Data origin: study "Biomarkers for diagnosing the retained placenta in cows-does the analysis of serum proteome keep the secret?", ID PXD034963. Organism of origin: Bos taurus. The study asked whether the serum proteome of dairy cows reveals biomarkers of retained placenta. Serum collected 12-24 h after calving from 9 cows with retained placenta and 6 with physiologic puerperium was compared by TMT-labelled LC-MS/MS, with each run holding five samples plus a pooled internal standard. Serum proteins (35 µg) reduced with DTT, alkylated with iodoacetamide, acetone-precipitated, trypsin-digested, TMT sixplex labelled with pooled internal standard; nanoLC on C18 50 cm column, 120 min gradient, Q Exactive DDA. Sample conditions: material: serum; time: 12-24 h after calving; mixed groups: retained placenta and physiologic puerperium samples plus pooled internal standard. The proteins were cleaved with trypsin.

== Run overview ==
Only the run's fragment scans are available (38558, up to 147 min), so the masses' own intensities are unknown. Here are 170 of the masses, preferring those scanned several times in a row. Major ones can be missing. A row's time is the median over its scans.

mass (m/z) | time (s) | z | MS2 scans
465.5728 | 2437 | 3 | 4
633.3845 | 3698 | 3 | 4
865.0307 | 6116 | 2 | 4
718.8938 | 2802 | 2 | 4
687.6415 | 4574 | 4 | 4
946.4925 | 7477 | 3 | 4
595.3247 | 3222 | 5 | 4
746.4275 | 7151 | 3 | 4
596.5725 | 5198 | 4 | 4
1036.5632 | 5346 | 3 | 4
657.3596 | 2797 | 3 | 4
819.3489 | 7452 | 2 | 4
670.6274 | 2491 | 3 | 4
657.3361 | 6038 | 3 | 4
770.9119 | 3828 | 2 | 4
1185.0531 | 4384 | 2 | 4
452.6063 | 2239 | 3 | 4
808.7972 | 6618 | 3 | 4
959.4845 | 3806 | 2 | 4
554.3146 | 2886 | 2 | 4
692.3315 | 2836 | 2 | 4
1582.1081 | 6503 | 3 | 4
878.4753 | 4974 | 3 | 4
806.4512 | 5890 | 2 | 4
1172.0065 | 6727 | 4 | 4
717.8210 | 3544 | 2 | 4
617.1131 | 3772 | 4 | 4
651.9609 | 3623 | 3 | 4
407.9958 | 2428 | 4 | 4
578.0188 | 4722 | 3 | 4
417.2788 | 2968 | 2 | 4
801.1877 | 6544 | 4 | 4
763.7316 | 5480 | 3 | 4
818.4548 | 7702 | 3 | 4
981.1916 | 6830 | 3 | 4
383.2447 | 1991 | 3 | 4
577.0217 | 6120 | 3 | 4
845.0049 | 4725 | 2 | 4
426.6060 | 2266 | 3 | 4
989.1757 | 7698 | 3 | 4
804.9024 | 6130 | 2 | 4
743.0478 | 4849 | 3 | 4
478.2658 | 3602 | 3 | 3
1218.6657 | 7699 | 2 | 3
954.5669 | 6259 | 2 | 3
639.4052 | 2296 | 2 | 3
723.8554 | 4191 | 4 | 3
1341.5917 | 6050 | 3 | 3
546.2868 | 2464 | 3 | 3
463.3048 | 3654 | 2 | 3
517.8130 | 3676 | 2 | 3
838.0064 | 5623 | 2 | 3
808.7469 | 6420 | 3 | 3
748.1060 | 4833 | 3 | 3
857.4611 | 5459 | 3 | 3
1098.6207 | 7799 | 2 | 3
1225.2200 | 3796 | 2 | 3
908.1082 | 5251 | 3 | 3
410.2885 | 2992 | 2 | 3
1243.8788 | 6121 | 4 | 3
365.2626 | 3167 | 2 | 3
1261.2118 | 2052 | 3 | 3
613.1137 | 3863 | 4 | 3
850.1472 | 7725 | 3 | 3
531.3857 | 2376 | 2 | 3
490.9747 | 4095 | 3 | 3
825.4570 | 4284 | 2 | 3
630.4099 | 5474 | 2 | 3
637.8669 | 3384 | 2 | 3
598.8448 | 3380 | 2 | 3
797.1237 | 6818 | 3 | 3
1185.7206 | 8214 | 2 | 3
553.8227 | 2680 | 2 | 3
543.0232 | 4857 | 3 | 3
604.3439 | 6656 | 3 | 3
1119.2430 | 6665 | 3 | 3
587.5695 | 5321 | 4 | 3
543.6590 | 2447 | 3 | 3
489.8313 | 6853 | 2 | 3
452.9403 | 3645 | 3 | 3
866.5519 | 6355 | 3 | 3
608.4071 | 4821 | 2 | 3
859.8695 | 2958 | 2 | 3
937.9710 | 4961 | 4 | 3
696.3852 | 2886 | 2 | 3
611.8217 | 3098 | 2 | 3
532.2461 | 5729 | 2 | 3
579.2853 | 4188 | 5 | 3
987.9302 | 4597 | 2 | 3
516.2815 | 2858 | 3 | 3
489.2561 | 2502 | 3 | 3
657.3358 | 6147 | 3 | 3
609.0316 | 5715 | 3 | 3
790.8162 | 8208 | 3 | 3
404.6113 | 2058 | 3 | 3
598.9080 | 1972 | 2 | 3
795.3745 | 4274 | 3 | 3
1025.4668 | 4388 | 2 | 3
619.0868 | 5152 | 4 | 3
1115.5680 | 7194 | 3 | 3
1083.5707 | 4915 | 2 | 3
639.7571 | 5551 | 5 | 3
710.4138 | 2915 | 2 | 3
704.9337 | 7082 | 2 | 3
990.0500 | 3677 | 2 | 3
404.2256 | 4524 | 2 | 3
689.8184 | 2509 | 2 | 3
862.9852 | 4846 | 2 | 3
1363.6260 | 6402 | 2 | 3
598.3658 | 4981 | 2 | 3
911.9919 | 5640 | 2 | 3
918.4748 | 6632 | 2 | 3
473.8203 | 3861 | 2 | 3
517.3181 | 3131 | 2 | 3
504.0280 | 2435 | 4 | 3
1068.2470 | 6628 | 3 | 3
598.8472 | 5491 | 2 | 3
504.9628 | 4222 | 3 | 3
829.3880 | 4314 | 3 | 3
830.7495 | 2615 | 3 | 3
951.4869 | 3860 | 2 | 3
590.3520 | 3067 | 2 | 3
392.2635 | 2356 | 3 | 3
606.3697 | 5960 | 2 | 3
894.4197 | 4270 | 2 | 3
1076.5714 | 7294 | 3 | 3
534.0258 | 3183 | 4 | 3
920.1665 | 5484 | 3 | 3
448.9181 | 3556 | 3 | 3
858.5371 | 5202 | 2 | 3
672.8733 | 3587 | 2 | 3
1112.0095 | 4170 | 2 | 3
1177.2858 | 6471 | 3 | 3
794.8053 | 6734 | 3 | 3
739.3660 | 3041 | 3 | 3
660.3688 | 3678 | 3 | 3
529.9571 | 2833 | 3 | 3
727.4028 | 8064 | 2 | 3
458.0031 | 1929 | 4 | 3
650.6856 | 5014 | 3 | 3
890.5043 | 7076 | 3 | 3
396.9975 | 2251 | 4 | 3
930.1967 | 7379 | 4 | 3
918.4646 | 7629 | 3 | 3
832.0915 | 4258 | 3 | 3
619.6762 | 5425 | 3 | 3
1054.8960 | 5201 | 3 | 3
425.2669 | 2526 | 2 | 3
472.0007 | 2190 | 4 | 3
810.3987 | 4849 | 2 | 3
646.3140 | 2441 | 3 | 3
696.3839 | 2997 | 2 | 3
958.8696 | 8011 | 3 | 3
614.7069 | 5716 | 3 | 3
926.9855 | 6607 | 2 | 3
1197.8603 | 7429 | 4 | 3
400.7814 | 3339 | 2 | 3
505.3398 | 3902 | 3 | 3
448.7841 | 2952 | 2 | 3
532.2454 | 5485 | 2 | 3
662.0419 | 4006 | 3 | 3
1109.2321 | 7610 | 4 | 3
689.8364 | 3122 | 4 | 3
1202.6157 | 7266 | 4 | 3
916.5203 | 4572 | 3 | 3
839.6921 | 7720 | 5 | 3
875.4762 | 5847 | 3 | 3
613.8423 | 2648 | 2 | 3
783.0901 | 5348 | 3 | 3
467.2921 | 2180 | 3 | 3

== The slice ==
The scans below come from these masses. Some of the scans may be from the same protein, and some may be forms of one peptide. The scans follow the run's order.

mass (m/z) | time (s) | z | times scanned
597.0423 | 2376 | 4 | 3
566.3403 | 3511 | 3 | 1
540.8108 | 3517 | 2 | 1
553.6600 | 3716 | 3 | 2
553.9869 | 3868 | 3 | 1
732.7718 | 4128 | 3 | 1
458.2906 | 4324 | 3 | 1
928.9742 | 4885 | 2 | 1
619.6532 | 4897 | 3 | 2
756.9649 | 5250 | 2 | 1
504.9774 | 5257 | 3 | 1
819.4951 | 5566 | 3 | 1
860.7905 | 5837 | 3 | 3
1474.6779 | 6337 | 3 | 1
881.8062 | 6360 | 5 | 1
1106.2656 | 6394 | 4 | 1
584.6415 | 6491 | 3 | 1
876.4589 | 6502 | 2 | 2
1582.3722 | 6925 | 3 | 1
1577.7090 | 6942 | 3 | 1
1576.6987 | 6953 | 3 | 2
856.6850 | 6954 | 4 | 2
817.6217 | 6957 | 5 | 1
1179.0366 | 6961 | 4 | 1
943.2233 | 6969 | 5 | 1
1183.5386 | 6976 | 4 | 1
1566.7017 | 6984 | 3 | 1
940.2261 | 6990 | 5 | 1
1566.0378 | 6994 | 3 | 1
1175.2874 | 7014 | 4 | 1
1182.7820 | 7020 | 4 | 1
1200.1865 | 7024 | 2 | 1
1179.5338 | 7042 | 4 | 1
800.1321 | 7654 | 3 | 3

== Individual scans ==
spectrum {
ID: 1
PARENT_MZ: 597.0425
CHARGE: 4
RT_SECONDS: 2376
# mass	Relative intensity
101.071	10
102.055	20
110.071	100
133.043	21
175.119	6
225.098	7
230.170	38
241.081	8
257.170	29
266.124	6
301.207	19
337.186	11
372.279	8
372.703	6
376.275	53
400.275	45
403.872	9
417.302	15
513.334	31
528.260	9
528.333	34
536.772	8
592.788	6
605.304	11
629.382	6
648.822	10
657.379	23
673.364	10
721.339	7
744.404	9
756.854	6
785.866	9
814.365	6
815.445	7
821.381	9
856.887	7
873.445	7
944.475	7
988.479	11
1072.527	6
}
Peak assignments:
101.071 Imm-Q
102.055 Imm-E
110.071 Imm-H
133.043 Imm-C(cam)
225.098 int SH
230.170 cleaved tag
257.170 y2^2+
266.124 int HQ
301.207 b1
337.186 y3^2+
372.279 a2
372.703 y4^2+
376.275 y1
400.275 b2
403.872 y8^3+
513.334 y2
528.260 y7-NH3^2+
528.333 b3
536.772 y7^2+
592.788 parent-NH3^4+
605.304 y8^2+
629.382 a4
648.822 y9^2+
657.379 b4
673.364 y3
721.339 b11^2+
744.404 y4
756.854 y11^2+
785.866 b12^2+
814.365 y12^2+
815.445 y5
821.381 b13^2+
856.887 b14^2+
873.445 b6
944.475 y6
988.479 b7
1072.527 y7
Proposed peptide: [TMT6plex]-AVQETDDTSHQEAAC[Carbamidomethyl]HK[TMT6plex]
Probability correct: 0.99
Protein: Alpha-1-antiproteinase (SERPINA1, P34955)

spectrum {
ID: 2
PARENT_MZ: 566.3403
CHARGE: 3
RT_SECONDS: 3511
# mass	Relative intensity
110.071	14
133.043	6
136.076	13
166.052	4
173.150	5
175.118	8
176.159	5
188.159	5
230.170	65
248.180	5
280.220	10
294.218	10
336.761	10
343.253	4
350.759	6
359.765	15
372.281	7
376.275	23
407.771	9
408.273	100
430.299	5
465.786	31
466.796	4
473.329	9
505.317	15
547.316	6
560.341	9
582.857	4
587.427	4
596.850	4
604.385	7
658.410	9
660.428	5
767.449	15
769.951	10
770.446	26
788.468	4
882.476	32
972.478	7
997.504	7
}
Peak assignments:
136.076 Imm-Y
230.170 cleaved tag
294.218 b1^2+
350.759 b2^2+
376.275 y1
408.273 b3^2+
465.786 b4^2+
505.317 y2
547.316 b5^2+
560.341 parent-H2O^3+
587.427 b1
596.850 b6^2+
604.385 y3
767.449 y4
882.476 y5
997.504 y6
Proposed peptide: [TMT6plex]-K[TMT6plex]IN[Deamidated]DYVEK[TMT6plex]
Probability correct: 0.99
Protein: Alpha-1-antiproteinase (SERPINA1, P34955)

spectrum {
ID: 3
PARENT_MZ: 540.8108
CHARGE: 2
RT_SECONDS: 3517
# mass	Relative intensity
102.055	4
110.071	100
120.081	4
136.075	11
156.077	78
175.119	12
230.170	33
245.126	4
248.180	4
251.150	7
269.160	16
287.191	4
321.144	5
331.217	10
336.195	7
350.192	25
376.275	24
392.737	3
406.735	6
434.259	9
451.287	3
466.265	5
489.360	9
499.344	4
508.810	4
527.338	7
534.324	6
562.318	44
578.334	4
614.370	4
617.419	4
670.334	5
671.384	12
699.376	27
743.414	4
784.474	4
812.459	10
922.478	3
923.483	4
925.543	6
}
Peak assignments:
110.071 Imm-H
120.081 Imm-F
156.077 y1
230.170 cleaved tag
251.150 y2-H2O
269.160 y2
287.191 b1
350.192 b4^2+
406.735 b5^2+
434.259 b2
534.324 a3
562.318 b3
671.384 a4
699.376 b4
812.459 b5
925.543 b6
Proposed peptide: [TMT6plex]-GFQHLLH
Probability correct: 0.98
Protein: Alpha-1-antiproteinase (SERPINA1, P34955)

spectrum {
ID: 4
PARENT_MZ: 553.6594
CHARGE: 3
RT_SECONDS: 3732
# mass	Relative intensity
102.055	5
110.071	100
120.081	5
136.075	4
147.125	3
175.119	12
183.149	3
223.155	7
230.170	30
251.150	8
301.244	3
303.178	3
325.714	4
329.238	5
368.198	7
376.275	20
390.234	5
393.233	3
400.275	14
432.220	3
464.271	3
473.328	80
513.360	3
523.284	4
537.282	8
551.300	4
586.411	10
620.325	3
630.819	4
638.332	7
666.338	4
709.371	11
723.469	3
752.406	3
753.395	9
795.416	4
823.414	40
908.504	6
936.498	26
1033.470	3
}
Peak assignments:
110.071 Imm-H
136.075 Imm-Y
223.155 int LH-CO
230.170 cleaved tag
251.150 int LH
376.275 y1
393.233 b1
464.271 b2
473.328 y2
537.282 b8^2+
551.300 b3
586.411 y3
620.325 b4-H2O
638.332 b4
709.371 b5
723.469 y4
795.416 a6
823.414 b6
908.504 a7
936.498 b7
Proposed peptide: [TMT6plex]-YASSANLHLPK[TMT6plex]
Probability correct: 0.99
Protein: Alpha-1-antiproteinase (SERPINA1, P34955)

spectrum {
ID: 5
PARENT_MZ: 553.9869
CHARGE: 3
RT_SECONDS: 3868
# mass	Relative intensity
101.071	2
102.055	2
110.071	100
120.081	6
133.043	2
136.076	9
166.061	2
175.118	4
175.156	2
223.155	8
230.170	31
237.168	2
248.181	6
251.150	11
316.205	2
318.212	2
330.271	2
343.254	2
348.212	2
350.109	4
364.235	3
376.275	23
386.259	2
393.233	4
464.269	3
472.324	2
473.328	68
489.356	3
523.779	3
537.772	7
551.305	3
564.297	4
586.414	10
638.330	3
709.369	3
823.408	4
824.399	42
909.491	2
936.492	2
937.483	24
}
Relative to scan 4, this peptide measures about 0.98 Da heavier. Shared peaks include that scan's b1, b2, b3, b4, b5, y1, y2 and y3. Shifted by that mass, divided by the ion's charge: scan 4's b6 to 824.399, b7 to 937.483, b8^2+ to 537.772.
Peak assignments:
110.071 Imm-H
136.076 Imm-Y
223.155 int LH-CO
230.170 cleaved tag
237.168 y2^2+
251.150 int LH
364.235 int LHL
376.275 y1
393.233 b1
464.269 b2
473.328 y2
537.772 b8^2+
551.305 b3
586.414 y3
638.330 b4
709.369 b5
824.399 b6
909.491 a7
937.483 b7
Proposed peptide: [TMT6plex]-YASSAN[Deamidated]LHLPK[TMT6plex]
Probability correct: 0.99
Protein: Alpha-1-antiproteinase (SERPINA1, P34955)

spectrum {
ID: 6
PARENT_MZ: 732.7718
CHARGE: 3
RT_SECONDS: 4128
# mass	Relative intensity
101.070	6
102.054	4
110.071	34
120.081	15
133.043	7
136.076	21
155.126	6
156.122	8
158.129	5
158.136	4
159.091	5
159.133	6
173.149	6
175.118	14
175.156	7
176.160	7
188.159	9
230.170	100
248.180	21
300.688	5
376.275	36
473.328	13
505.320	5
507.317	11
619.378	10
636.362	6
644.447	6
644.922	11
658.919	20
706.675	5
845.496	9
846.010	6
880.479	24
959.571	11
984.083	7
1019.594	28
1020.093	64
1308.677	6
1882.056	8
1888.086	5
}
Peak assignments:
102.054 Imm-E
120.081 Imm-F
159.091 Imm-W
230.170 cleaved tag
376.275 y1
507.317 y2
619.378 y6^2+
636.362 y3
644.447 b2
658.919 b5^2+
845.496 b8^2+
880.479 y5
959.571 b4
Proposed peptide: [TMT6plex]-GK[TMT6plex]WEK[TMT6plex]PFEMK[TMT6plex]
Probability correct: 0.99
Protein: Alpha-1-antiproteinase (SERPINA1, P34955)

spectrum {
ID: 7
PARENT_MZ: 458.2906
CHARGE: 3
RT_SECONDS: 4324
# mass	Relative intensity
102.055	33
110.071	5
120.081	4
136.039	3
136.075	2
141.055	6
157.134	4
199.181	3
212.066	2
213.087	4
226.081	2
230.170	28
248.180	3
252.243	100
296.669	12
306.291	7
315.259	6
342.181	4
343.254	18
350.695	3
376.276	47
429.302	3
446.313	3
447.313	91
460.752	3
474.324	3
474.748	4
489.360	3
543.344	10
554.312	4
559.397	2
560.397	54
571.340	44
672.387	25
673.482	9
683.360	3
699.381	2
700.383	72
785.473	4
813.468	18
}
Peak assignments:
102.055 Imm-E
230.170 cleaved tag
315.259 a1
343.254 b1
376.276 y1
429.302 a2
447.313 y2
543.344 a3
554.312 b3-NH3
560.397 y3
571.340 b3
672.387 a4
673.482 y4
683.360 b4-NH3
700.383 b4
785.473 a5
813.468 b5
Proposed peptide: [TMT6plex]-LNNELLAK[TMT6plex]
Probability correct: 0.99
Protein: Alpha-1-antiproteinase (SERPINA1, P34955)

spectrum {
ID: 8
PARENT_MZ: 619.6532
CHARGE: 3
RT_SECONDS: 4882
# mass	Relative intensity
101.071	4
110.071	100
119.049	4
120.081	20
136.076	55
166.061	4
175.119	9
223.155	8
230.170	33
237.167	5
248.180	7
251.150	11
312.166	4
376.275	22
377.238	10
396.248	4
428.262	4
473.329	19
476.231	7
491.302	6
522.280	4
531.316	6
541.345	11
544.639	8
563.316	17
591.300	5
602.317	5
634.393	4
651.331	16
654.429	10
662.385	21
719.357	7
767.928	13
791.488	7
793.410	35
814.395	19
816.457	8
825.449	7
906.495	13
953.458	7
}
Peak assignments:
110.071 Imm-H
120.081 Imm-F
136.076 Imm-Y
223.155 int LH-CO
230.170 cleaved tag
251.150 int LH
376.275 y1
476.231 y5^2+
491.302 y2
522.280 b7^2+
531.316 b3
651.331 y3
793.410 b5
814.395 y4
906.495 b6
Proposed peptide: [TMT6plex]-LGMFDLHYC[Carbamidomethyl]DK[TMT6plex]
Probability correct: 0.99
Protein: Alpha-1-antiproteinase (SERPINA1, P34955)
Further peaks fit a co-eluting peptide: [TMT6plex]-TMEQFSIHIIVGPR, 3+, precursor 619.68. Ions: y1 175.119, y4 428.262, y5 541.345, b3 591.300, y6 654.429, b4 719.357, y7 791.488, b6 953.458

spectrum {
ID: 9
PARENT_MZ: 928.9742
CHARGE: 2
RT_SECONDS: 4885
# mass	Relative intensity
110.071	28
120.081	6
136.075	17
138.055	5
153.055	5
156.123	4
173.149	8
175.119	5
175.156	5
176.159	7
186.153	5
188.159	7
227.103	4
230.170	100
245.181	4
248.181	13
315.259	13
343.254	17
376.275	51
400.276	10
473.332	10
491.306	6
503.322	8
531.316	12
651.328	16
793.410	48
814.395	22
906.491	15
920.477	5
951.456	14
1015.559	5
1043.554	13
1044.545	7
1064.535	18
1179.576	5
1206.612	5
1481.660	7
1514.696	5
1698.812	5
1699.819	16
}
Same neutral mass as scan 8, at another charge and at about the same time. The peaks in common include scan 8's b3, b5, b6, y1, y2, y3 and y4.
Peak assignments:
110.071 Imm-H
120.081 Imm-F
136.075 Imm-Y
230.170 cleaved tag
315.259 a1
343.254 b1
376.275 y1
400.276 b2
491.306 y2
503.322 a3
531.316 b3
651.328 y3
793.410 b5
814.395 y4
906.491 b6
951.456 y5
1015.559 a7
1043.554 b7
1064.535 y6
1179.576 y7
1206.612 b8
1481.660 b10
1514.696 y10
Proposed peptide: [TMT6plex]-LGMFDLHYC[Carbamidomethyl]DK[TMT6plex]
Probability correct: 0.99
Protein: Alpha-1-antiproteinase (SERPINA1, P34955)

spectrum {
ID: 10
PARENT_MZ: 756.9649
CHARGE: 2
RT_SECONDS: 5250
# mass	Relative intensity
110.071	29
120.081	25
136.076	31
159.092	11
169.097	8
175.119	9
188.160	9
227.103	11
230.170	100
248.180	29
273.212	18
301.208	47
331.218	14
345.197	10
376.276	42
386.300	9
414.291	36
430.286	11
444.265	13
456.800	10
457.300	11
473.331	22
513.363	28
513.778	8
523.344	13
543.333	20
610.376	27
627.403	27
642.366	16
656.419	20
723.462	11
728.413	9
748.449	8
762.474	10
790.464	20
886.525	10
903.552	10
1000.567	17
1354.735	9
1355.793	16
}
Peak assignments:
120.081 Imm-F
136.076 Imm-Y
230.170 cleaved tag
273.212 a1
301.208 b1
376.276 y1
386.300 a2
414.291 b2
513.363 b3
523.344 y2
610.376 y3
627.403 b4
723.462 y4
748.449 parent-NH3^2+
762.474 a5
790.464 b5
886.525 y5
903.552 b6
1000.567 y6
Proposed peptide: [TMT6plex]-ALVNYISFK[TMT6plex]
Probability correct: 0.99
Protein: Alpha-1-antiproteinase (SERPINA1, P34955)

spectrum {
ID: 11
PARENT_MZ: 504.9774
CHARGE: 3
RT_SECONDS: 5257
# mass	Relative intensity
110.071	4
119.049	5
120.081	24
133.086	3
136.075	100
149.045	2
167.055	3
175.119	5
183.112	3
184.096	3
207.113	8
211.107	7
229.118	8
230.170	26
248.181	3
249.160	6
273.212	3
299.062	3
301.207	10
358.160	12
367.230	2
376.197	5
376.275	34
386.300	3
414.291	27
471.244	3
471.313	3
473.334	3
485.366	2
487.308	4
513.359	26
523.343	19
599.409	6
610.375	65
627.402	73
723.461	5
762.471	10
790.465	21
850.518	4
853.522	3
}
Same neutral mass as scan 10, in a different charge state and at about the same time. Recurring here: that scan's b2, b3, b4, b5, y1, y2, y3 and y4.
Peak assignments:
120.081 Imm-F
136.075 Imm-Y
230.170 cleaved tag
273.212 a1
301.207 b1
376.275 y1
386.300 a2
414.291 b2
485.366 a3
513.359 b3
523.343 y2
599.409 a4
610.375 y3
627.402 b4
723.461 y4
762.471 a5
790.465 b5
Proposed peptide: [TMT6plex]-ALVNYISFK[TMT6plex]
Probability correct: 0.99
Protein: Alpha-1-antiproteinase (SERPINA1, P34955)

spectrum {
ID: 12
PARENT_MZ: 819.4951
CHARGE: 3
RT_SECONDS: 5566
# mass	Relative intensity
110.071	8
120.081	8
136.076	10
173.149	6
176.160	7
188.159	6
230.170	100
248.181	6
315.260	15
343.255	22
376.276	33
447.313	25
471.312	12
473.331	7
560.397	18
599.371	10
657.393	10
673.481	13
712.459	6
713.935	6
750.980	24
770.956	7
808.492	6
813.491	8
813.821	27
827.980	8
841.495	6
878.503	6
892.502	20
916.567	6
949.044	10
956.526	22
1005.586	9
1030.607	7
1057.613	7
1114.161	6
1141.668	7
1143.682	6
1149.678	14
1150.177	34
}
Compared with scan 7, the neutral mass is about 1083.61 Da heavier. Shared peaks include scan 7's b1, y1, y2, y3 and y4.
Peak assignments:
230.170 cleaved tag
315.260 a1
343.255 b1
376.276 y1
447.313 y2
471.312 b2
560.397 y3
599.371 b3
657.393 b7^2+
673.481 y4
712.459 b4
713.935 b8^2+
750.980 y9^2+
770.956 b9^2+
808.492 y10^2+
813.491 parent-H2O^3+
813.821 parent-NH3^3+
827.980 b10^2+
841.495 b5
892.502 b11^2+
916.567 y6
949.044 b12^2+
956.526 b6
1005.586 b13^2+
1030.607 y7
1057.613 y14^2+
Proposed peptide: [TMT6plex]-LQQLEDK[TMT6plex]LNNELLAK[TMT6plex]
Probability correct: 0.99
Protein: Alpha-1-antiproteinase (SERPINA1, P34955)

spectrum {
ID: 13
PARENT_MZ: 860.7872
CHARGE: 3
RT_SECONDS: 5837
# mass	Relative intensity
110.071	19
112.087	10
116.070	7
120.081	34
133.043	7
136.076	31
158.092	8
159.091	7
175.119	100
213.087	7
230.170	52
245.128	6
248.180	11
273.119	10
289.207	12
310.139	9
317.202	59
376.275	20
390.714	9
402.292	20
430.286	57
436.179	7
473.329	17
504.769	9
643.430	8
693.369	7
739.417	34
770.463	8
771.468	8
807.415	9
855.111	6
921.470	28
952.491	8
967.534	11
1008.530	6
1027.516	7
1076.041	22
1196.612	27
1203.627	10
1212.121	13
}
Peak assignments:
112.087 Imm-R-NH3
120.081 Imm-F
133.043 Imm-C(cam)
136.076 Imm-Y
158.092 y1-NH3
175.119 y1
213.087 int PD
230.170 cleaved tag
245.128 int PF
273.119 y2-NH3
289.207 a1
310.139 int PPD
317.202 b1
402.292 a2
430.286 b2
436.179 y3-NH3
739.417 b5
807.415 y12^2+
855.111 parent-NH3^3+
921.470 y14^2+
952.491 y7
967.534 b7
1027.516 y16^2+
1076.041 y17^2+
1196.612 y9
1203.627 b18^2+
Proposed peptide: [TMT6plex]-SLPPDVEFNRPFLC[Carbamidomethyl]ILYDR
Probability correct: 0.90
Protein: Alpha-1-antiproteinase (SERPINA1, P34955)

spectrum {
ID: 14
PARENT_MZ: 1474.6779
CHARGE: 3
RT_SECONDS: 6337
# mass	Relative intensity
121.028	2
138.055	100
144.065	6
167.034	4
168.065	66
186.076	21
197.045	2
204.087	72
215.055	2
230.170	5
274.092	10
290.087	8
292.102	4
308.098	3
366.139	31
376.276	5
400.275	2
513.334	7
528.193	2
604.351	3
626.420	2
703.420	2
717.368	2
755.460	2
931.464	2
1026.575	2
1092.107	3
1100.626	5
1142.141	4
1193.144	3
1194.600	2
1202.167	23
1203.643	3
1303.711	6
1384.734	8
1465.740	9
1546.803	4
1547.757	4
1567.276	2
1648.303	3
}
Peak assignments:
138.055 ox HexNAc fragment
144.065 ox HexNAc fragment
168.065 ox HexNAc-2H2O
186.076 ox HexNAc-H2O
204.087 ox HexNAc
230.170 cleaved tag
274.092 ox NeuAc-H2O
290.087 ox NeuGc-H2O
292.102 ox NeuAc
308.098 ox NeuGc
366.139 ox HexHexNAc
376.276 y1
400.275 b2
513.334 y2
528.193 ox Hex2HexNAc
626.420 y3
755.460 y4
1026.575 y7
1100.626 Y0^2+
1202.167 Y1^2+
1303.711 Y2^2+
1384.734 Y3^2+
Proposed peptide: [TMT6plex]-GLGFN[Glycan:HexNAc4Hex5NeuAc1NeuGc1]LTELAEAEIHK[TMT6plex] with an M+1 precursor
Probability correct: 0.90
Protein: Alpha-1-antiproteinase (SERPINA1, P34955)

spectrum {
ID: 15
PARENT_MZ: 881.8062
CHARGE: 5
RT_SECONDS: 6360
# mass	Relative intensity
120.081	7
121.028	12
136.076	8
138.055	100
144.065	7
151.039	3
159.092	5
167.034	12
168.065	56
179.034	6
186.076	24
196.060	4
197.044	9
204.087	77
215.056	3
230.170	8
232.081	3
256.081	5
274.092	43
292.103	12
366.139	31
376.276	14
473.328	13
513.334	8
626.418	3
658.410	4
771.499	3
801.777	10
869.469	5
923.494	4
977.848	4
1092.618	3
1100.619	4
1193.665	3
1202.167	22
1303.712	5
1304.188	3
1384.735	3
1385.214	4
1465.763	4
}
Peak assignments:
120.081 Imm-F
138.055 ox HexNAc fragment
144.065 ox HexNAc fragment
168.065 ox HexNAc-2H2O
186.076 ox HexNAc-H2O
204.087 ox HexNAc
230.170 cleaved tag
274.092 ox NeuAc-H2O
292.103 ox NeuAc
366.139 ox HexHexNAc
376.276 y1
513.334 y2
626.418 y3
801.777 Y1^3+
869.469 Y2^3+
923.494 Y3^3+
1100.619 Y0^2+
1202.167 Y1^2+
1303.712 Y2^2+
1384.735 Y3^2+
1465.763 Y4^2+
Proposed peptide: [TMT6plex]-GLGFN[Glycan:HexNAc4Hex5NeuAc2]LTELAEAEIHK[TMT6plex]
Probability correct: 0.90
Protein: Alpha-1-antiproteinase (SERPINA1, P34955)

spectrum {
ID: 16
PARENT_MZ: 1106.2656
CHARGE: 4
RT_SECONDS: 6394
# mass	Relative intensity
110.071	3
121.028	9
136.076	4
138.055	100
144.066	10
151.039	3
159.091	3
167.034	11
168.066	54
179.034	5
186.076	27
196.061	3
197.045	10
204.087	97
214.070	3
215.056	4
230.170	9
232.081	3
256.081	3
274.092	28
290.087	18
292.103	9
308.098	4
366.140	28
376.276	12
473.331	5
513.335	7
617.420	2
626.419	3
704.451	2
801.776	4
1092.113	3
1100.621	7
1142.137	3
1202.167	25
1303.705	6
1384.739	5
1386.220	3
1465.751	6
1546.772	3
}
Peak assignments:
110.071 Imm-H
138.055 ox HexNAc fragment
144.066 ox HexNAc fragment
168.066 ox HexNAc-2H2O
186.076 ox HexNAc-H2O
204.087 ox HexNAc
230.170 cleaved tag
274.092 ox NeuAc-H2O
292.103 ox NeuAc
366.140 ox HexHexNAc
376.276 y1
513.335 y2
626.419 y3
801.776 Y1^3+
1100.621 Y0^2+
1202.167 Y1^2+
1303.705 Y2^2+
1384.739 Y3^2+
1465.751 Y4^2+
1546.772 Y5^2+
Proposed peptide: [TMT6plex]-GLGFNLTELAEAEIHK[TMT6plex], glycosylated (about 2222 Da of glycan, composition uncertain)
Probability correct: 0.90
Protein: Alpha-1-antiproteinase (SERPINA1, P34955)

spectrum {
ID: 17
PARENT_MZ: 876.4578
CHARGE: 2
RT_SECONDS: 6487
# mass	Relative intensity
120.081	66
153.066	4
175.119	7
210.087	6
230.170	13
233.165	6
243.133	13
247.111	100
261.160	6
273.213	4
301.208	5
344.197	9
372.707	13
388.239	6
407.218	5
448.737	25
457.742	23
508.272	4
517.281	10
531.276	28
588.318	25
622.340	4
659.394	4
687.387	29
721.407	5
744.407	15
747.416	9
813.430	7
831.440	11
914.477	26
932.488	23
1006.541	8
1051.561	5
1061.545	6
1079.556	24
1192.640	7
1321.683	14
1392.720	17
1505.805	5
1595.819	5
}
Peak assignments:
120.081 Imm-F
230.170 cleaved tag
233.165 int FL-CO
243.133 int LE
247.111 y2
261.160 int FL
388.239 b2
517.281 b3
588.318 b4
659.394 a5
687.387 b5
744.407 b6
813.430 b7-H2O
831.440 b7
914.477 b8-H2O
932.488 b8
1051.561 a9
1061.545 b9-H2O
1079.556 b9
1192.640 b10
1321.683 b11
1392.720 b12
1505.805 b13
Proposed peptide: [TMT6plex]-GTEAVGSTFLEAIPM
Probability correct: 0.99
Protein: Alpha-1-antiproteinase (SERPINA1, P34955)

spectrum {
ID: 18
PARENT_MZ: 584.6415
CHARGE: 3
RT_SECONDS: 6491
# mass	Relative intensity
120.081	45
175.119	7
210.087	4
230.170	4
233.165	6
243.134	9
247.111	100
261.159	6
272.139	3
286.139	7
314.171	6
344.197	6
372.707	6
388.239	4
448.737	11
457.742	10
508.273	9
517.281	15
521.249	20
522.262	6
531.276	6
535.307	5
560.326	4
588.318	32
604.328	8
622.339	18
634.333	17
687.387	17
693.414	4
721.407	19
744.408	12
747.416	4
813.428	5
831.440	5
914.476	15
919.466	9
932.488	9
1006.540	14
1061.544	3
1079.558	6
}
Same neutral mass as scan 17, in a different charge state and at about the same time. The peaks in common include scan 17's b3, b4, b5, b6, b7, b8, b9 and y2.
Peak assignments:
120.081 Imm-F
230.170 cleaved tag
233.165 int FL-CO
243.134 int LE
247.111 y2
261.159 int FL
314.171 int LEA
388.239 b2
517.281 b3
560.326 a4
588.318 b4
687.387 b5
744.408 b6
813.428 b7-H2O
831.440 b7
914.476 b8-H2O
932.488 b8
1061.544 b9-H2O
1079.558 b9
Proposed peptide: [TMT6plex]-GTEAVGSTFLEAIPM
Probability correct: 0.99
Protein: Alpha-1-antiproteinase (SERPINA1, P34955)

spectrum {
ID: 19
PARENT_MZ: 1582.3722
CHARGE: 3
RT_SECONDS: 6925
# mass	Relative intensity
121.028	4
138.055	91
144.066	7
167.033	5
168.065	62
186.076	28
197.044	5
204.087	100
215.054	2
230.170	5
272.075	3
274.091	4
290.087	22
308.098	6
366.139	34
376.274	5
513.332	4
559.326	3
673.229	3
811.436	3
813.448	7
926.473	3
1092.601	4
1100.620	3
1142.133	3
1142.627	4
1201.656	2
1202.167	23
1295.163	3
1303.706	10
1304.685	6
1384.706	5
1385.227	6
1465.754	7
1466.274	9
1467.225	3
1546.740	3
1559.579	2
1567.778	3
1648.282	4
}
Peak assignments: no ion series assigned
Proposed peptide: no confident match

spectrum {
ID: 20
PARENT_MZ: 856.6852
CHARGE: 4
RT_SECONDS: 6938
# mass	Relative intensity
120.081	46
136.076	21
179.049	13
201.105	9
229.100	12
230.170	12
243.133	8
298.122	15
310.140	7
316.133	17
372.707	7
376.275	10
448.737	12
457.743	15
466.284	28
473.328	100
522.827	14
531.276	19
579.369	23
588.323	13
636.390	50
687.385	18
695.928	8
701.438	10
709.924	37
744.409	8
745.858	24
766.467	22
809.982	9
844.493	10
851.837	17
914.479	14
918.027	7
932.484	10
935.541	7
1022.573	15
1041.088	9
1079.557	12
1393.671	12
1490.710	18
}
Against scan 18, this peptide measures about 1671.81 Da heavier. Shared peaks include that scan's b4, b5, b6, b8 and b9.
Peak assignments:
120.081 Imm-F
179.049 y1
230.170 cleaved tag
298.122 int PMS-H2O
310.140 int PPD
316.133 int PMS
588.323 b4
687.385 b5
744.409 b6
745.858 y12^2+
914.479 b8-H2O
932.484 b8
1079.557 b9
1490.710 y12
Proposed peptide: [TMT6plex]-GTEAVGSTFLEAIPMSLPPDVEFNRPFLC[Carbamidomethyl]
Probability correct: 0.90
Protein: Alpha-1-antiproteinase (SERPINA1, P34955)

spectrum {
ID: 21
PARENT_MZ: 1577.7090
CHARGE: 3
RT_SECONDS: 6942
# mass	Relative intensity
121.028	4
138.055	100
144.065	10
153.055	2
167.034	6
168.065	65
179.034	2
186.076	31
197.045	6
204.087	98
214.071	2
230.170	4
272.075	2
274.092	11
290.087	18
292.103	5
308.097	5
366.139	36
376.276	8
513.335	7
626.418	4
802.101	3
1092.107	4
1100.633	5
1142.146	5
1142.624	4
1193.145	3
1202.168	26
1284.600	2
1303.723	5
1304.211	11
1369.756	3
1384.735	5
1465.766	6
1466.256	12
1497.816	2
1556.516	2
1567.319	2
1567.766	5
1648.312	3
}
Peak assignments:
138.055 ox HexNAc fragment
144.065 ox HexNAc fragment
168.065 ox HexNAc-2H2O
186.076 ox HexNAc-H2O
204.087 ox HexNAc
230.170 cleaved tag
274.092 ox NeuAc-H2O
292.103 ox NeuAc
366.139 ox HexHexNAc
376.276 y1
513.335 y2
626.418 y3
1100.633 Y0^2+
1202.168 Y1^2+
1303.723 Y2^2+
1369.756 y10
1384.735 Y3^2+
1465.766 Y4^2+
1466.256 Y4^2+ iso1
Proposed peptide: [TMT6plex]-GLGFNLTELAEAEIHK[TMT6plex] carrying about 2530 Da of N-glycan of unsettled composition, taking the precursor as the M+1 isotope peak
Probability correct: 0.90
Protein: Alpha-1-antiproteinase (SERPINA1, P34955)

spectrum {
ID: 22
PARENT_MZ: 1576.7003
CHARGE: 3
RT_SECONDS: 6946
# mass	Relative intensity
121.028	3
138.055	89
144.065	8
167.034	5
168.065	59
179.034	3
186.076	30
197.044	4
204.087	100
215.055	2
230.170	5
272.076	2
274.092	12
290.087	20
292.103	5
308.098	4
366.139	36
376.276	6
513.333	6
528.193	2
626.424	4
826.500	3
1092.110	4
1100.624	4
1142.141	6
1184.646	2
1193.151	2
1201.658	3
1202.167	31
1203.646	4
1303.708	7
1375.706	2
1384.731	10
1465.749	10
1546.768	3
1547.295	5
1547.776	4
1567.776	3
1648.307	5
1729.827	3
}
Peak assignments:
138.055 ox HexNAc fragment
144.065 ox HexNAc fragment
168.065 ox HexNAc-2H2O
186.076 ox HexNAc-H2O
204.087 ox HexNAc
230.170 cleaved tag
274.092 ox NeuAc-H2O
290.087 ox NeuGc-H2O
292.103 ox NeuAc
308.098 ox NeuGc
366.139 ox HexHexNAc
376.276 y1
513.333 y2
528.193 ox Hex2HexNAc
626.424 y3
826.500 y5
1100.624 Y0^2+
1202.167 Y1^2+
1303.708 Y2^2+
1384.731 Y3^2+
1465.749 Y4^2+
1546.768 Y5^2+
Proposed peptide: [TMT6plex]-GLGFN[Glycan:HexNAc4Hex5NeuAc1NeuGc2]LTELAEAEIHK[TMT6plex]
Probability correct: 0.90
Protein: Alpha-1-antiproteinase (SERPINA1, P34955)

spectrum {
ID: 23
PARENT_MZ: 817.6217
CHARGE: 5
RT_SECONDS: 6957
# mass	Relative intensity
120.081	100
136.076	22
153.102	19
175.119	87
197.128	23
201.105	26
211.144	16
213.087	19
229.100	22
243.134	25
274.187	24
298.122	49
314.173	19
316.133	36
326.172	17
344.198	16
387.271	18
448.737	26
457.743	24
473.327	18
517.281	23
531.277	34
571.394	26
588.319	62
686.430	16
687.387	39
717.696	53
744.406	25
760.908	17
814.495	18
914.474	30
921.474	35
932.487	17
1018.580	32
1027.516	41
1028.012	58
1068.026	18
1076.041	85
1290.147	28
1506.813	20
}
Relative to scan 20, the neutral mass is about 660.36 Da heavier. Recurring here: scan 20's b4, b5, b6 and b8. Shifted by that mass, divided by the ion's charge: that scan's y12^2+ to 1076.041 (y17^2+ here).
Peak assignments:
120.081 Imm-F
136.076 Imm-Y
175.119 y1
201.105 int PM-CO
211.144 int IP
213.087 int PD
229.100 int PM
243.134 int LE
298.122 int PMS-H2O
314.173 int LEA
316.133 int PMS
517.281 b3
588.319 b4
687.387 b5
717.696 y17^3+
744.406 b6
914.474 b8-H2O
921.474 y14^2+
932.487 b8
1027.516 y16^2+
1028.012 y16^2+ iso1
1076.041 y17^2+
1290.147 y21^2+
Proposed peptide: [TMT6plex]-GTEAVGSTFLEAIPMSLPPDVEFNRPFLC[Carbamidomethyl]ILYDR
Probability correct: 0.90
Protein: Alpha-1-antiproteinase (SERPINA1, P34955)

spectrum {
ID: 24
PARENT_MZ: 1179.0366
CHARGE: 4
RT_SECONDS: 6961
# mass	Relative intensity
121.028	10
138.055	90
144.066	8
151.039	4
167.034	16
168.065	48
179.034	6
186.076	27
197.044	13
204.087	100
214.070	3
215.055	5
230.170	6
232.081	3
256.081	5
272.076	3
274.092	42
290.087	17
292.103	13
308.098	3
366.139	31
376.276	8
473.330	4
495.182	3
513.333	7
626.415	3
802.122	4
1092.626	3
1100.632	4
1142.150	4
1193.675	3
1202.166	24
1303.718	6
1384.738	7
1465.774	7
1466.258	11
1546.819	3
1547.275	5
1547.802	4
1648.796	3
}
Peak assignments:
138.055 ox HexNAc fragment
144.066 ox HexNAc fragment
168.065 ox HexNAc-2H2O
186.076 ox HexNAc-H2O
204.087 ox HexNAc
230.170 cleaved tag
274.092 ox NeuAc-H2O
290.087 ox NeuGc-H2O
292.103 ox NeuAc
308.098 ox NeuGc
366.139 ox HexHexNAc
376.276 y1
513.333 y2
626.415 y3
1100.632 Y0^2+
1202.166 Y1^2+
1303.718 Y2^2+
1384.738 Y3^2+
1465.774 Y4^2+
Proposed peptide: [TMT6plex]-GLGFN[Glycan:HexNAc4Hex5NeuAc2NeuGc1]LTELAEAEIHK[TMT6plex] with an M+1 precursor
Probability correct: 0.90
Protein: Alpha-1-antiproteinase (SERPINA1, P34955)

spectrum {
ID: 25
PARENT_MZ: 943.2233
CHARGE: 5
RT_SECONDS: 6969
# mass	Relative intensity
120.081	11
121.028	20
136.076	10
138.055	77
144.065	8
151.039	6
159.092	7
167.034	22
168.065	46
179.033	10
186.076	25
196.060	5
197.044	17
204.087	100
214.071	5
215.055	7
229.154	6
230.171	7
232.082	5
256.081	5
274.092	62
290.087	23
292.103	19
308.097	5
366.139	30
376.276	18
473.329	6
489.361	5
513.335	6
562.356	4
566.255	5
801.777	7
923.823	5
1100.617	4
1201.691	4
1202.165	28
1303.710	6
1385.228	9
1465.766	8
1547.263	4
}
Peak assignments: no ion series assigned
Proposed peptide: no reliable match

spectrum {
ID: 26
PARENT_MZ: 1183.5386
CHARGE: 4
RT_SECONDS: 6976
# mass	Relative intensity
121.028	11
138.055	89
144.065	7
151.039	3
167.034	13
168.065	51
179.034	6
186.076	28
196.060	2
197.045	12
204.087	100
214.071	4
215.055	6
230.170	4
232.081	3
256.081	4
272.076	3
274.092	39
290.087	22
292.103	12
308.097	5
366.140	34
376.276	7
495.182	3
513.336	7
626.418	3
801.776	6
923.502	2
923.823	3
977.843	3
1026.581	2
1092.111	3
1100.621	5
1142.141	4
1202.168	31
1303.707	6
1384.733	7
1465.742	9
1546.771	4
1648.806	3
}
Peak assignments:
138.055 ox HexNAc fragment
144.065 ox HexNAc fragment
168.065 ox HexNAc-2H2O
186.076 ox HexNAc-H2O
204.087 ox HexNAc
230.170 cleaved tag
274.092 ox NeuAc-H2O
292.103 ox NeuAc
366.140 ox HexHexNAc
376.276 y1
513.336 y2
626.418 y3
801.776 Y1^3+
923.502 Y3^3+
1026.581 y7
1100.621 Y0^2+
1202.168 Y1^2+
1303.707 Y2^2+
1384.733 Y3^2+
1465.742 Y4^2+
1546.771 Y5^2+
Proposed peptide: [TMT6plex]-GLGFNLTELAEAEIHK[TMT6plex] plus an N-glycan near 2530 Da; its composition is open, taking the precursor as the M+1 isotope peak
Probability correct: 0.90
Protein: Alpha-1-antiproteinase (SERPINA1, P34955)

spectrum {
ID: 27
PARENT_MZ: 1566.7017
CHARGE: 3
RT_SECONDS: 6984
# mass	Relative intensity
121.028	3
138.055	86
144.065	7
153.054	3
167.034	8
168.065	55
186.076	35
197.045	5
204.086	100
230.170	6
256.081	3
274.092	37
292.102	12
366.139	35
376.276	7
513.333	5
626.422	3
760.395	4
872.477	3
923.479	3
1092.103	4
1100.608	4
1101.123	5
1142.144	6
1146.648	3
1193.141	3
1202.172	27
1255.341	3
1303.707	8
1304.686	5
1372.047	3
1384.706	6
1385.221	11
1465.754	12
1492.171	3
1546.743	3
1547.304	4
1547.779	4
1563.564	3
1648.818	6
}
Peak assignments:
138.055 ox HexNAc fragment
144.065 ox HexNAc fragment
168.065 ox HexNAc-2H2O
186.076 ox HexNAc-H2O
204.086 ox HexNAc
230.170 cleaved tag
274.092 ox NeuAc-H2O
292.102 ox NeuAc
366.139 ox HexHexNAc
376.276 y1
513.333 y2
626.422 y3
872.477 y13^2+
923.479 Y3^3+
1100.608 Y0^2+
1202.172 Y1^2+
1303.707 Y2^2+
1384.706 Y3^2+
1465.754 Y4^2+
Proposed peptide: [TMT6plex]-GLGFN[Glycan:HexNAc4Hex5NeuAc3]LTELAEAEIHK[TMT6plex] with an M+2 precursor
Probability correct: 0.90
Protein: Alpha-1-antiproteinase (SERPINA1, P34955)

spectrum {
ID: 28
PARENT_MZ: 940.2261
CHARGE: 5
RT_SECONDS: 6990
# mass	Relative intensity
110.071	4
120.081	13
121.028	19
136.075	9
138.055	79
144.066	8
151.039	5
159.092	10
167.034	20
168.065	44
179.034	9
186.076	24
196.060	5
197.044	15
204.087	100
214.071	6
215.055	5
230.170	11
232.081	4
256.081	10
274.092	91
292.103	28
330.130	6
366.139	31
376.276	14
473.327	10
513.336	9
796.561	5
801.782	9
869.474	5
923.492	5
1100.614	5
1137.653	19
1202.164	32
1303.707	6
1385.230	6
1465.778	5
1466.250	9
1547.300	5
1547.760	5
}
Peak assignments: no ion series assigned
Proposed peptide: no reliable match

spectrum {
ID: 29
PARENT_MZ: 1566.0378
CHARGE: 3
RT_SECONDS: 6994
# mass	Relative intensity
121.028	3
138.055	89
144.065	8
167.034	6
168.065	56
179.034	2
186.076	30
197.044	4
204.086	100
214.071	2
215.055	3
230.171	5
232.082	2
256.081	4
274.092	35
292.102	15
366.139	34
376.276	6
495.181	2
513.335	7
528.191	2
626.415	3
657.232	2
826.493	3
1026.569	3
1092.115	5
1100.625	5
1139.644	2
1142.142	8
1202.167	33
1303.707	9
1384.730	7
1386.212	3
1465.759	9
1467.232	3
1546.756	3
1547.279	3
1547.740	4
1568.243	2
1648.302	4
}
Peak assignments:
138.055 ox HexNAc fragment
144.065 ox HexNAc fragment
168.065 ox HexNAc-2H2O
186.076 ox HexNAc-H2O
204.086 ox HexNAc
230.171 cleaved tag
274.092 ox NeuAc-H2O
292.102 ox NeuAc
366.139 ox HexHexNAc
376.276 y1
513.335 y2
528.191 ox Hex2HexNAc
626.415 y3
657.232 ox HexHexNAcNeuAc
826.493 y5
1026.569 y7
1100.625 Y0^2+
1139.644 y8
1202.167 Y1^2+
1303.707 Y2^2+
1384.730 Y3^2+
1465.759 Y4^2+
1546.756 Y5^2+
Proposed peptide: [TMT6plex]-GLGFN[Glycan:HexNAc4Hex5NeuAc3]LTELAEAEIHK[TMT6plex]
Probability correct: 0.90
Protein: Alpha-1-antiproteinase (SERPINA1, P34955)

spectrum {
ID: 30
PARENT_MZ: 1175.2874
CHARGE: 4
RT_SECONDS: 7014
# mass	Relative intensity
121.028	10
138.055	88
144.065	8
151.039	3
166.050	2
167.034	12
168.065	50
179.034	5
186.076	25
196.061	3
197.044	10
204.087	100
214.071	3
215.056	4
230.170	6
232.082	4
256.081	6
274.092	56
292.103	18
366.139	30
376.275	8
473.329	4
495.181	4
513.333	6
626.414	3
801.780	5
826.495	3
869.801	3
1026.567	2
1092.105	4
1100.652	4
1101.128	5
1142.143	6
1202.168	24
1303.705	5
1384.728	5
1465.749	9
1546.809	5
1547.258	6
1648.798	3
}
Peak assignments:
138.055 ox HexNAc fragment
144.065 ox HexNAc fragment
168.065 ox HexNAc-2H2O
186.076 ox HexNAc-H2O
204.087 ox HexNAc
230.170 cleaved tag
274.092 ox NeuAc-H2O
292.103 ox NeuAc
366.139 ox HexHexNAc
376.275 y1
513.333 y2
626.414 y3
801.780 Y1^3+
826.495 y5
1026.567 y7
1202.168 Y1^2+
1303.705 Y2^2+
1384.728 Y3^2+
1465.749 Y4^2+
Proposed peptide: [TMT6plex]-GLGFN[Glycan:HexNAc4Hex5NeuAc3]LTELAEAEIHK[TMT6plex] with an M+2 precursor
Probability correct: 0.90
Protein: Alpha-1-antiproteinase (SERPINA1, P34955)

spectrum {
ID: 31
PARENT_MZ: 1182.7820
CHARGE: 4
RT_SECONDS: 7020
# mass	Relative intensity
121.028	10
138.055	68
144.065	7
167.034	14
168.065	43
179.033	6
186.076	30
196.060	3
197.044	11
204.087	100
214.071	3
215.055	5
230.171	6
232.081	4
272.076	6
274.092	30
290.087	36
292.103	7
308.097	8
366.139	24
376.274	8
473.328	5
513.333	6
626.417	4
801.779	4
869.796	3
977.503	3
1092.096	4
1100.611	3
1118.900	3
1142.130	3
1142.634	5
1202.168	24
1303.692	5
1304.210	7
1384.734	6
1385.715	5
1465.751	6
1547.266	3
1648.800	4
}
Peak assignments:
138.055 ox HexNAc fragment
144.065 ox HexNAc fragment
168.065 ox HexNAc-2H2O
186.076 ox HexNAc-H2O
204.087 ox HexNAc
230.171 cleaved tag
274.092 ox NeuAc-H2O
290.087 ox NeuGc-H2O
292.103 ox NeuAc
308.097 ox NeuGc
366.139 ox HexHexNAc
376.274 y1
513.333 y2
626.417 y3
801.779 Y1^3+
977.503 Y4^3+
1100.611 Y0^2+
1202.168 Y1^2+
1303.692 Y2^2+
1384.734 Y3^2+
1465.751 Y4^2+
Proposed peptide: [TMT6plex]-GLGFN[Glycan:HexNAc4Hex5NeuAc1NeuGc2]LTELAEAEIHK[TMT6plex]
Probability correct: 0.90
Protein: Alpha-1-antiproteinase (SERPINA1, P34955)

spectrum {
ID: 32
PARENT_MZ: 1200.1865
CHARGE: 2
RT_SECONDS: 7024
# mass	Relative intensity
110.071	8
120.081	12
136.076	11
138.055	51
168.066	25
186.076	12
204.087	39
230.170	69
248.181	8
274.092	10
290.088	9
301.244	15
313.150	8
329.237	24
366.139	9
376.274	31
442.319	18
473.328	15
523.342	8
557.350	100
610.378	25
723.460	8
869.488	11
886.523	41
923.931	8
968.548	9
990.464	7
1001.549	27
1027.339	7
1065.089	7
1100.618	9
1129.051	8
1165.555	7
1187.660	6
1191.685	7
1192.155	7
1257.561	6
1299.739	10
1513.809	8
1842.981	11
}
Compared with scan 10, the neutral mass is about 886.44 Da heavier. Recurring here: scan 10's y1, y2, y3, y4 and y5.
Peak assignments:
120.081 Imm-F
136.076 Imm-Y
230.170 cleaved tag
301.244 a1
313.150 int PNT
329.237 b1
376.274 y1
442.319 b2
523.342 y2
557.350 b3
610.378 y3
723.460 y4
869.488 b6
886.523 y5
968.548 b7
1001.549 y6
1100.618 y7
1191.685 parent-NH3^2+
1299.739 b10
Proposed peptide: [TMT6plex]-VLDPNTVFALVN[Deamidated]YISFK[TMT6plex]
Probability correct: 0.99
Protein: Alpha-1-antiproteinase (SERPINA1, P34955)

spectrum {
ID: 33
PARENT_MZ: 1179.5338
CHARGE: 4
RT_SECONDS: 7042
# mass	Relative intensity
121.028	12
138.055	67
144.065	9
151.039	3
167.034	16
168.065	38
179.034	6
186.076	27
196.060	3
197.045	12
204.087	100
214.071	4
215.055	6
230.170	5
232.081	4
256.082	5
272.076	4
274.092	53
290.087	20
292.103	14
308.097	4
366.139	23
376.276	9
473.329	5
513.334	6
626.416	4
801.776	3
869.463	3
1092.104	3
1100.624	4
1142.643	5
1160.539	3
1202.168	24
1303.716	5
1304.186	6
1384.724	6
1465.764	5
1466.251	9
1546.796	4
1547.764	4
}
Peak assignments:
138.055 ox HexNAc fragment
144.065 ox HexNAc fragment
168.065 ox HexNAc-2H2O
186.076 ox HexNAc-H2O
204.087 ox HexNAc
230.170 cleaved tag
366.139 ox HexHexNAc
376.276 y1
513.334 y2
626.416 y3
801.776 Y1^3+
869.463 Y2^3+
1100.624 Y0^2+
1202.168 Y1^2+
1303.716 Y2^2+
1384.724 Y3^2+
1465.764 Y4^2+
1546.796 Y5^2+
Proposed peptide: [TMT6plex]-GLGFNLTELAEAEIHK[TMT6plex] carrying about 2515 Da of N-glycan of unsettled composition
Probability correct: 0.90
Protein: Alpha-1-antiproteinase (SERPINA1, P34955)

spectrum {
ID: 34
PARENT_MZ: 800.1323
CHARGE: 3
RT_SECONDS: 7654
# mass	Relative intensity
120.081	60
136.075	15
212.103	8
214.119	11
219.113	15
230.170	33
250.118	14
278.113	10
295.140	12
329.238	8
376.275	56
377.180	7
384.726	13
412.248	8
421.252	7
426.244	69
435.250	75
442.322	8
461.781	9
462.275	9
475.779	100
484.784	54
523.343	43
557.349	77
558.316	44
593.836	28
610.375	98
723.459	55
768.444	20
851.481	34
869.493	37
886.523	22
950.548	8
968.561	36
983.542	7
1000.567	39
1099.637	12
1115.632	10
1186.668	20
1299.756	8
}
Compared with scan 32, the neutral mass is about 0.98 Da lighter. The peaks in common include scan 32's b6, b7, b10, y1, y2, y3, y4 and y5. Moved by the same mass: scan 32's y6 to 1000.567, y7 to 1099.637.
Peak assignments:
120.081 Imm-F
136.075 Imm-Y
212.103 int PN
214.119 int VN
219.113 int FA
230.170 cleaved tag
250.118 int NY-CO
278.113 int NY
329.238 b1
376.275 y1
377.180 int VNY
435.250 y5-NH3^2+
442.322 b2
523.343 y2
557.349 b3
610.375 y3
723.459 y4
768.444 b5
851.481 b6-H2O
869.493 b6
886.523 y5
950.548 b7-H2O
968.561 b7
983.542 y6-NH3
1000.567 y6
1099.637 y7
1115.632 b8
1186.668 b9
1299.756 b10
Proposed peptide: [TMT6plex]-VLDPNTVFALVNYISFK[TMT6plex]
Probability correct: 0.99
Protein: Alpha-1-antiproteinase (SERPINA1, P34955)

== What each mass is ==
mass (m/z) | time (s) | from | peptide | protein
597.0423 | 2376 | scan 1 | [TMT6plex]-AVQETDDTSHQEAAC[Carbamidomethyl]HK[TMT6plex] | SERPINA1
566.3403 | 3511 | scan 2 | [TMT6plex]-K[TMT6plex]IN[Deamidated]DYVEK[TMT6plex] | SERPINA1
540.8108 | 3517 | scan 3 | [TMT6plex]-GFQHLLH | SERPINA1
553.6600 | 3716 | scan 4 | [TMT6plex]-YASSANLHLPK[TMT6plex] | SERPINA1
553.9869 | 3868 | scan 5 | [TMT6plex]-YASSAN[Deamidated]LHLPK[TMT6plex] | SERPINA1
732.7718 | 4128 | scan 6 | [TMT6plex]-GK[TMT6plex]WEK[TMT6plex]PFEMK[TMT6plex] | SERPINA1
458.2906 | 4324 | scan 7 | [TMT6plex]-LNNELLAK[TMT6plex] | SERPINA1
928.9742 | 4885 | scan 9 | [TMT6plex]-LGMFDLHYC[Carbamidomethyl]DK[TMT6plex] | SERPINA1
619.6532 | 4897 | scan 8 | [TMT6plex]-LGMFDLHYC[Carbamidomethyl]DK[TMT6plex] | SERPINA1
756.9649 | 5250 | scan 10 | [TMT6plex]-ALVNYISFK[TMT6plex] | SERPINA1
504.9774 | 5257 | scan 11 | [TMT6plex]-ALVNYISFK[TMT6plex] | SERPINA1
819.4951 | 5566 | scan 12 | [TMT6plex]-LQQLEDK[TMT6plex]LNNELLAK[TMT6plex] | SERPINA1
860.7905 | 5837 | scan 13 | [TMT6plex]-SLPPDVEFNRPFLC[Carbamidomethyl]ILYDR | SERPINA1
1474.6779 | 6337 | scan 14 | [TMT6plex]-GLGFN[Glycan:HexNAc4Hex5NeuAc1NeuGc1]LTELAEAEIHK[TMT6plex] with an M+1 precursor | SERPINA1
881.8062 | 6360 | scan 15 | [TMT6plex]-GLGFN[Glycan:HexNAc4Hex5NeuAc2]LTELAEAEIHK[TMT6plex] | SERPINA1
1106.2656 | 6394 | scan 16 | [TMT6plex]-GLGFNLTELAEAEIHK[TMT6plex] plus an N-glycan near 2222 Da; its composition is open | SERPINA1
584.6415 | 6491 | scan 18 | [TMT6plex]-GTEAVGSTFLEAIPM | SERPINA1
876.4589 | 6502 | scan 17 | [TMT6plex]-GTEAVGSTFLEAIPM | SERPINA1
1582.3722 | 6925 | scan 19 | unknown | -
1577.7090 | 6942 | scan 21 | [TMT6plex]-GLGFNLTELAEAEIHK[TMT6plex] with an N-glycan of about 2530 Da, composition not settled, taking the precursor as the M+1 isotope peak | SERPINA1
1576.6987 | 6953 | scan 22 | [TMT6plex]-GLGFN[Glycan:HexNAc4Hex5NeuAc1NeuGc2]LTELAEAEIHK[TMT6plex] | SERPINA1
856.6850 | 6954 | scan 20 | [TMT6plex]-GTEAVGSTFLEAIPMSLPPDVEFNRPFLC[Carbamidomethyl] | SERPINA1
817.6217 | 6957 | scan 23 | [TMT6plex]-GTEAVGSTFLEAIPMSLPPDVEFNRPFLC[Carbamidomethyl]ILYDR | SERPINA1
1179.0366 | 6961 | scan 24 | [TMT6plex]-GLGFN[Glycan:HexNAc4Hex5NeuAc2NeuGc1]LTELAEAEIHK[TMT6plex] with an M+1 precursor | SERPINA1
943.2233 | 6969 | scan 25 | unknown | -
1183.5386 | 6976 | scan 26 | [TMT6plex]-GLGFNLTELAEAEIHK[TMT6plex] with an N-glycan of about 2530 Da, composition not settled, taking the precursor as the M+1 isotope peak | SERPINA1
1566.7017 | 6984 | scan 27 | [TMT6plex]-GLGFN[Glycan:HexNAc4Hex5NeuAc3]LTELAEAEIHK[TMT6plex] with an M+2 precursor | SERPINA1
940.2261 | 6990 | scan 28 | unknown | -
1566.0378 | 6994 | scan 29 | [TMT6plex]-GLGFN[Glycan:HexNAc4Hex5NeuAc3]LTELAEAEIHK[TMT6plex] | SERPINA1
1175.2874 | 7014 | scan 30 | [TMT6plex]-GLGFN[Glycan:HexNAc4Hex5NeuAc3]LTELAEAEIHK[TMT6plex] with an M+2 precursor | SERPINA1
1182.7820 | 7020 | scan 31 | [TMT6plex]-GLGFN[Glycan:HexNAc4Hex5NeuAc1NeuGc2]LTELAEAEIHK[TMT6plex] | SERPINA1
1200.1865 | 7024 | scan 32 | [TMT6plex]-VLDPNTVFALVN[Deamidated]YISFK[TMT6plex] | SERPINA1
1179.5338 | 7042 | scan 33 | [TMT6plex]-GLGFNLTELAEAEIHK[TMT6plex] carrying about 2515 Da of N-glycan of unsettled composition | SERPINA1
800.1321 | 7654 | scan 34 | [TMT6plex]-VLDPNTVFALVNYISFK[TMT6plex] | SERPINA1

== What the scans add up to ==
- Scans 1, 2, 3, 4, 5, 6, 7, 8, 9, 10, 11, 12, 13, 14, 15, 16, 17, 18, 20, 21, 22, 23, 24, 26, 27, 29, 30, 31, 32, 33 and 34: 15 peptides of Alpha-1-antiproteinase (SERPINA1, P34955). These scans cover residues 31-47, 101-123, 178-185, 197-223, 246-256, 282-296, 302-312 and 366-399 of its 416 residues.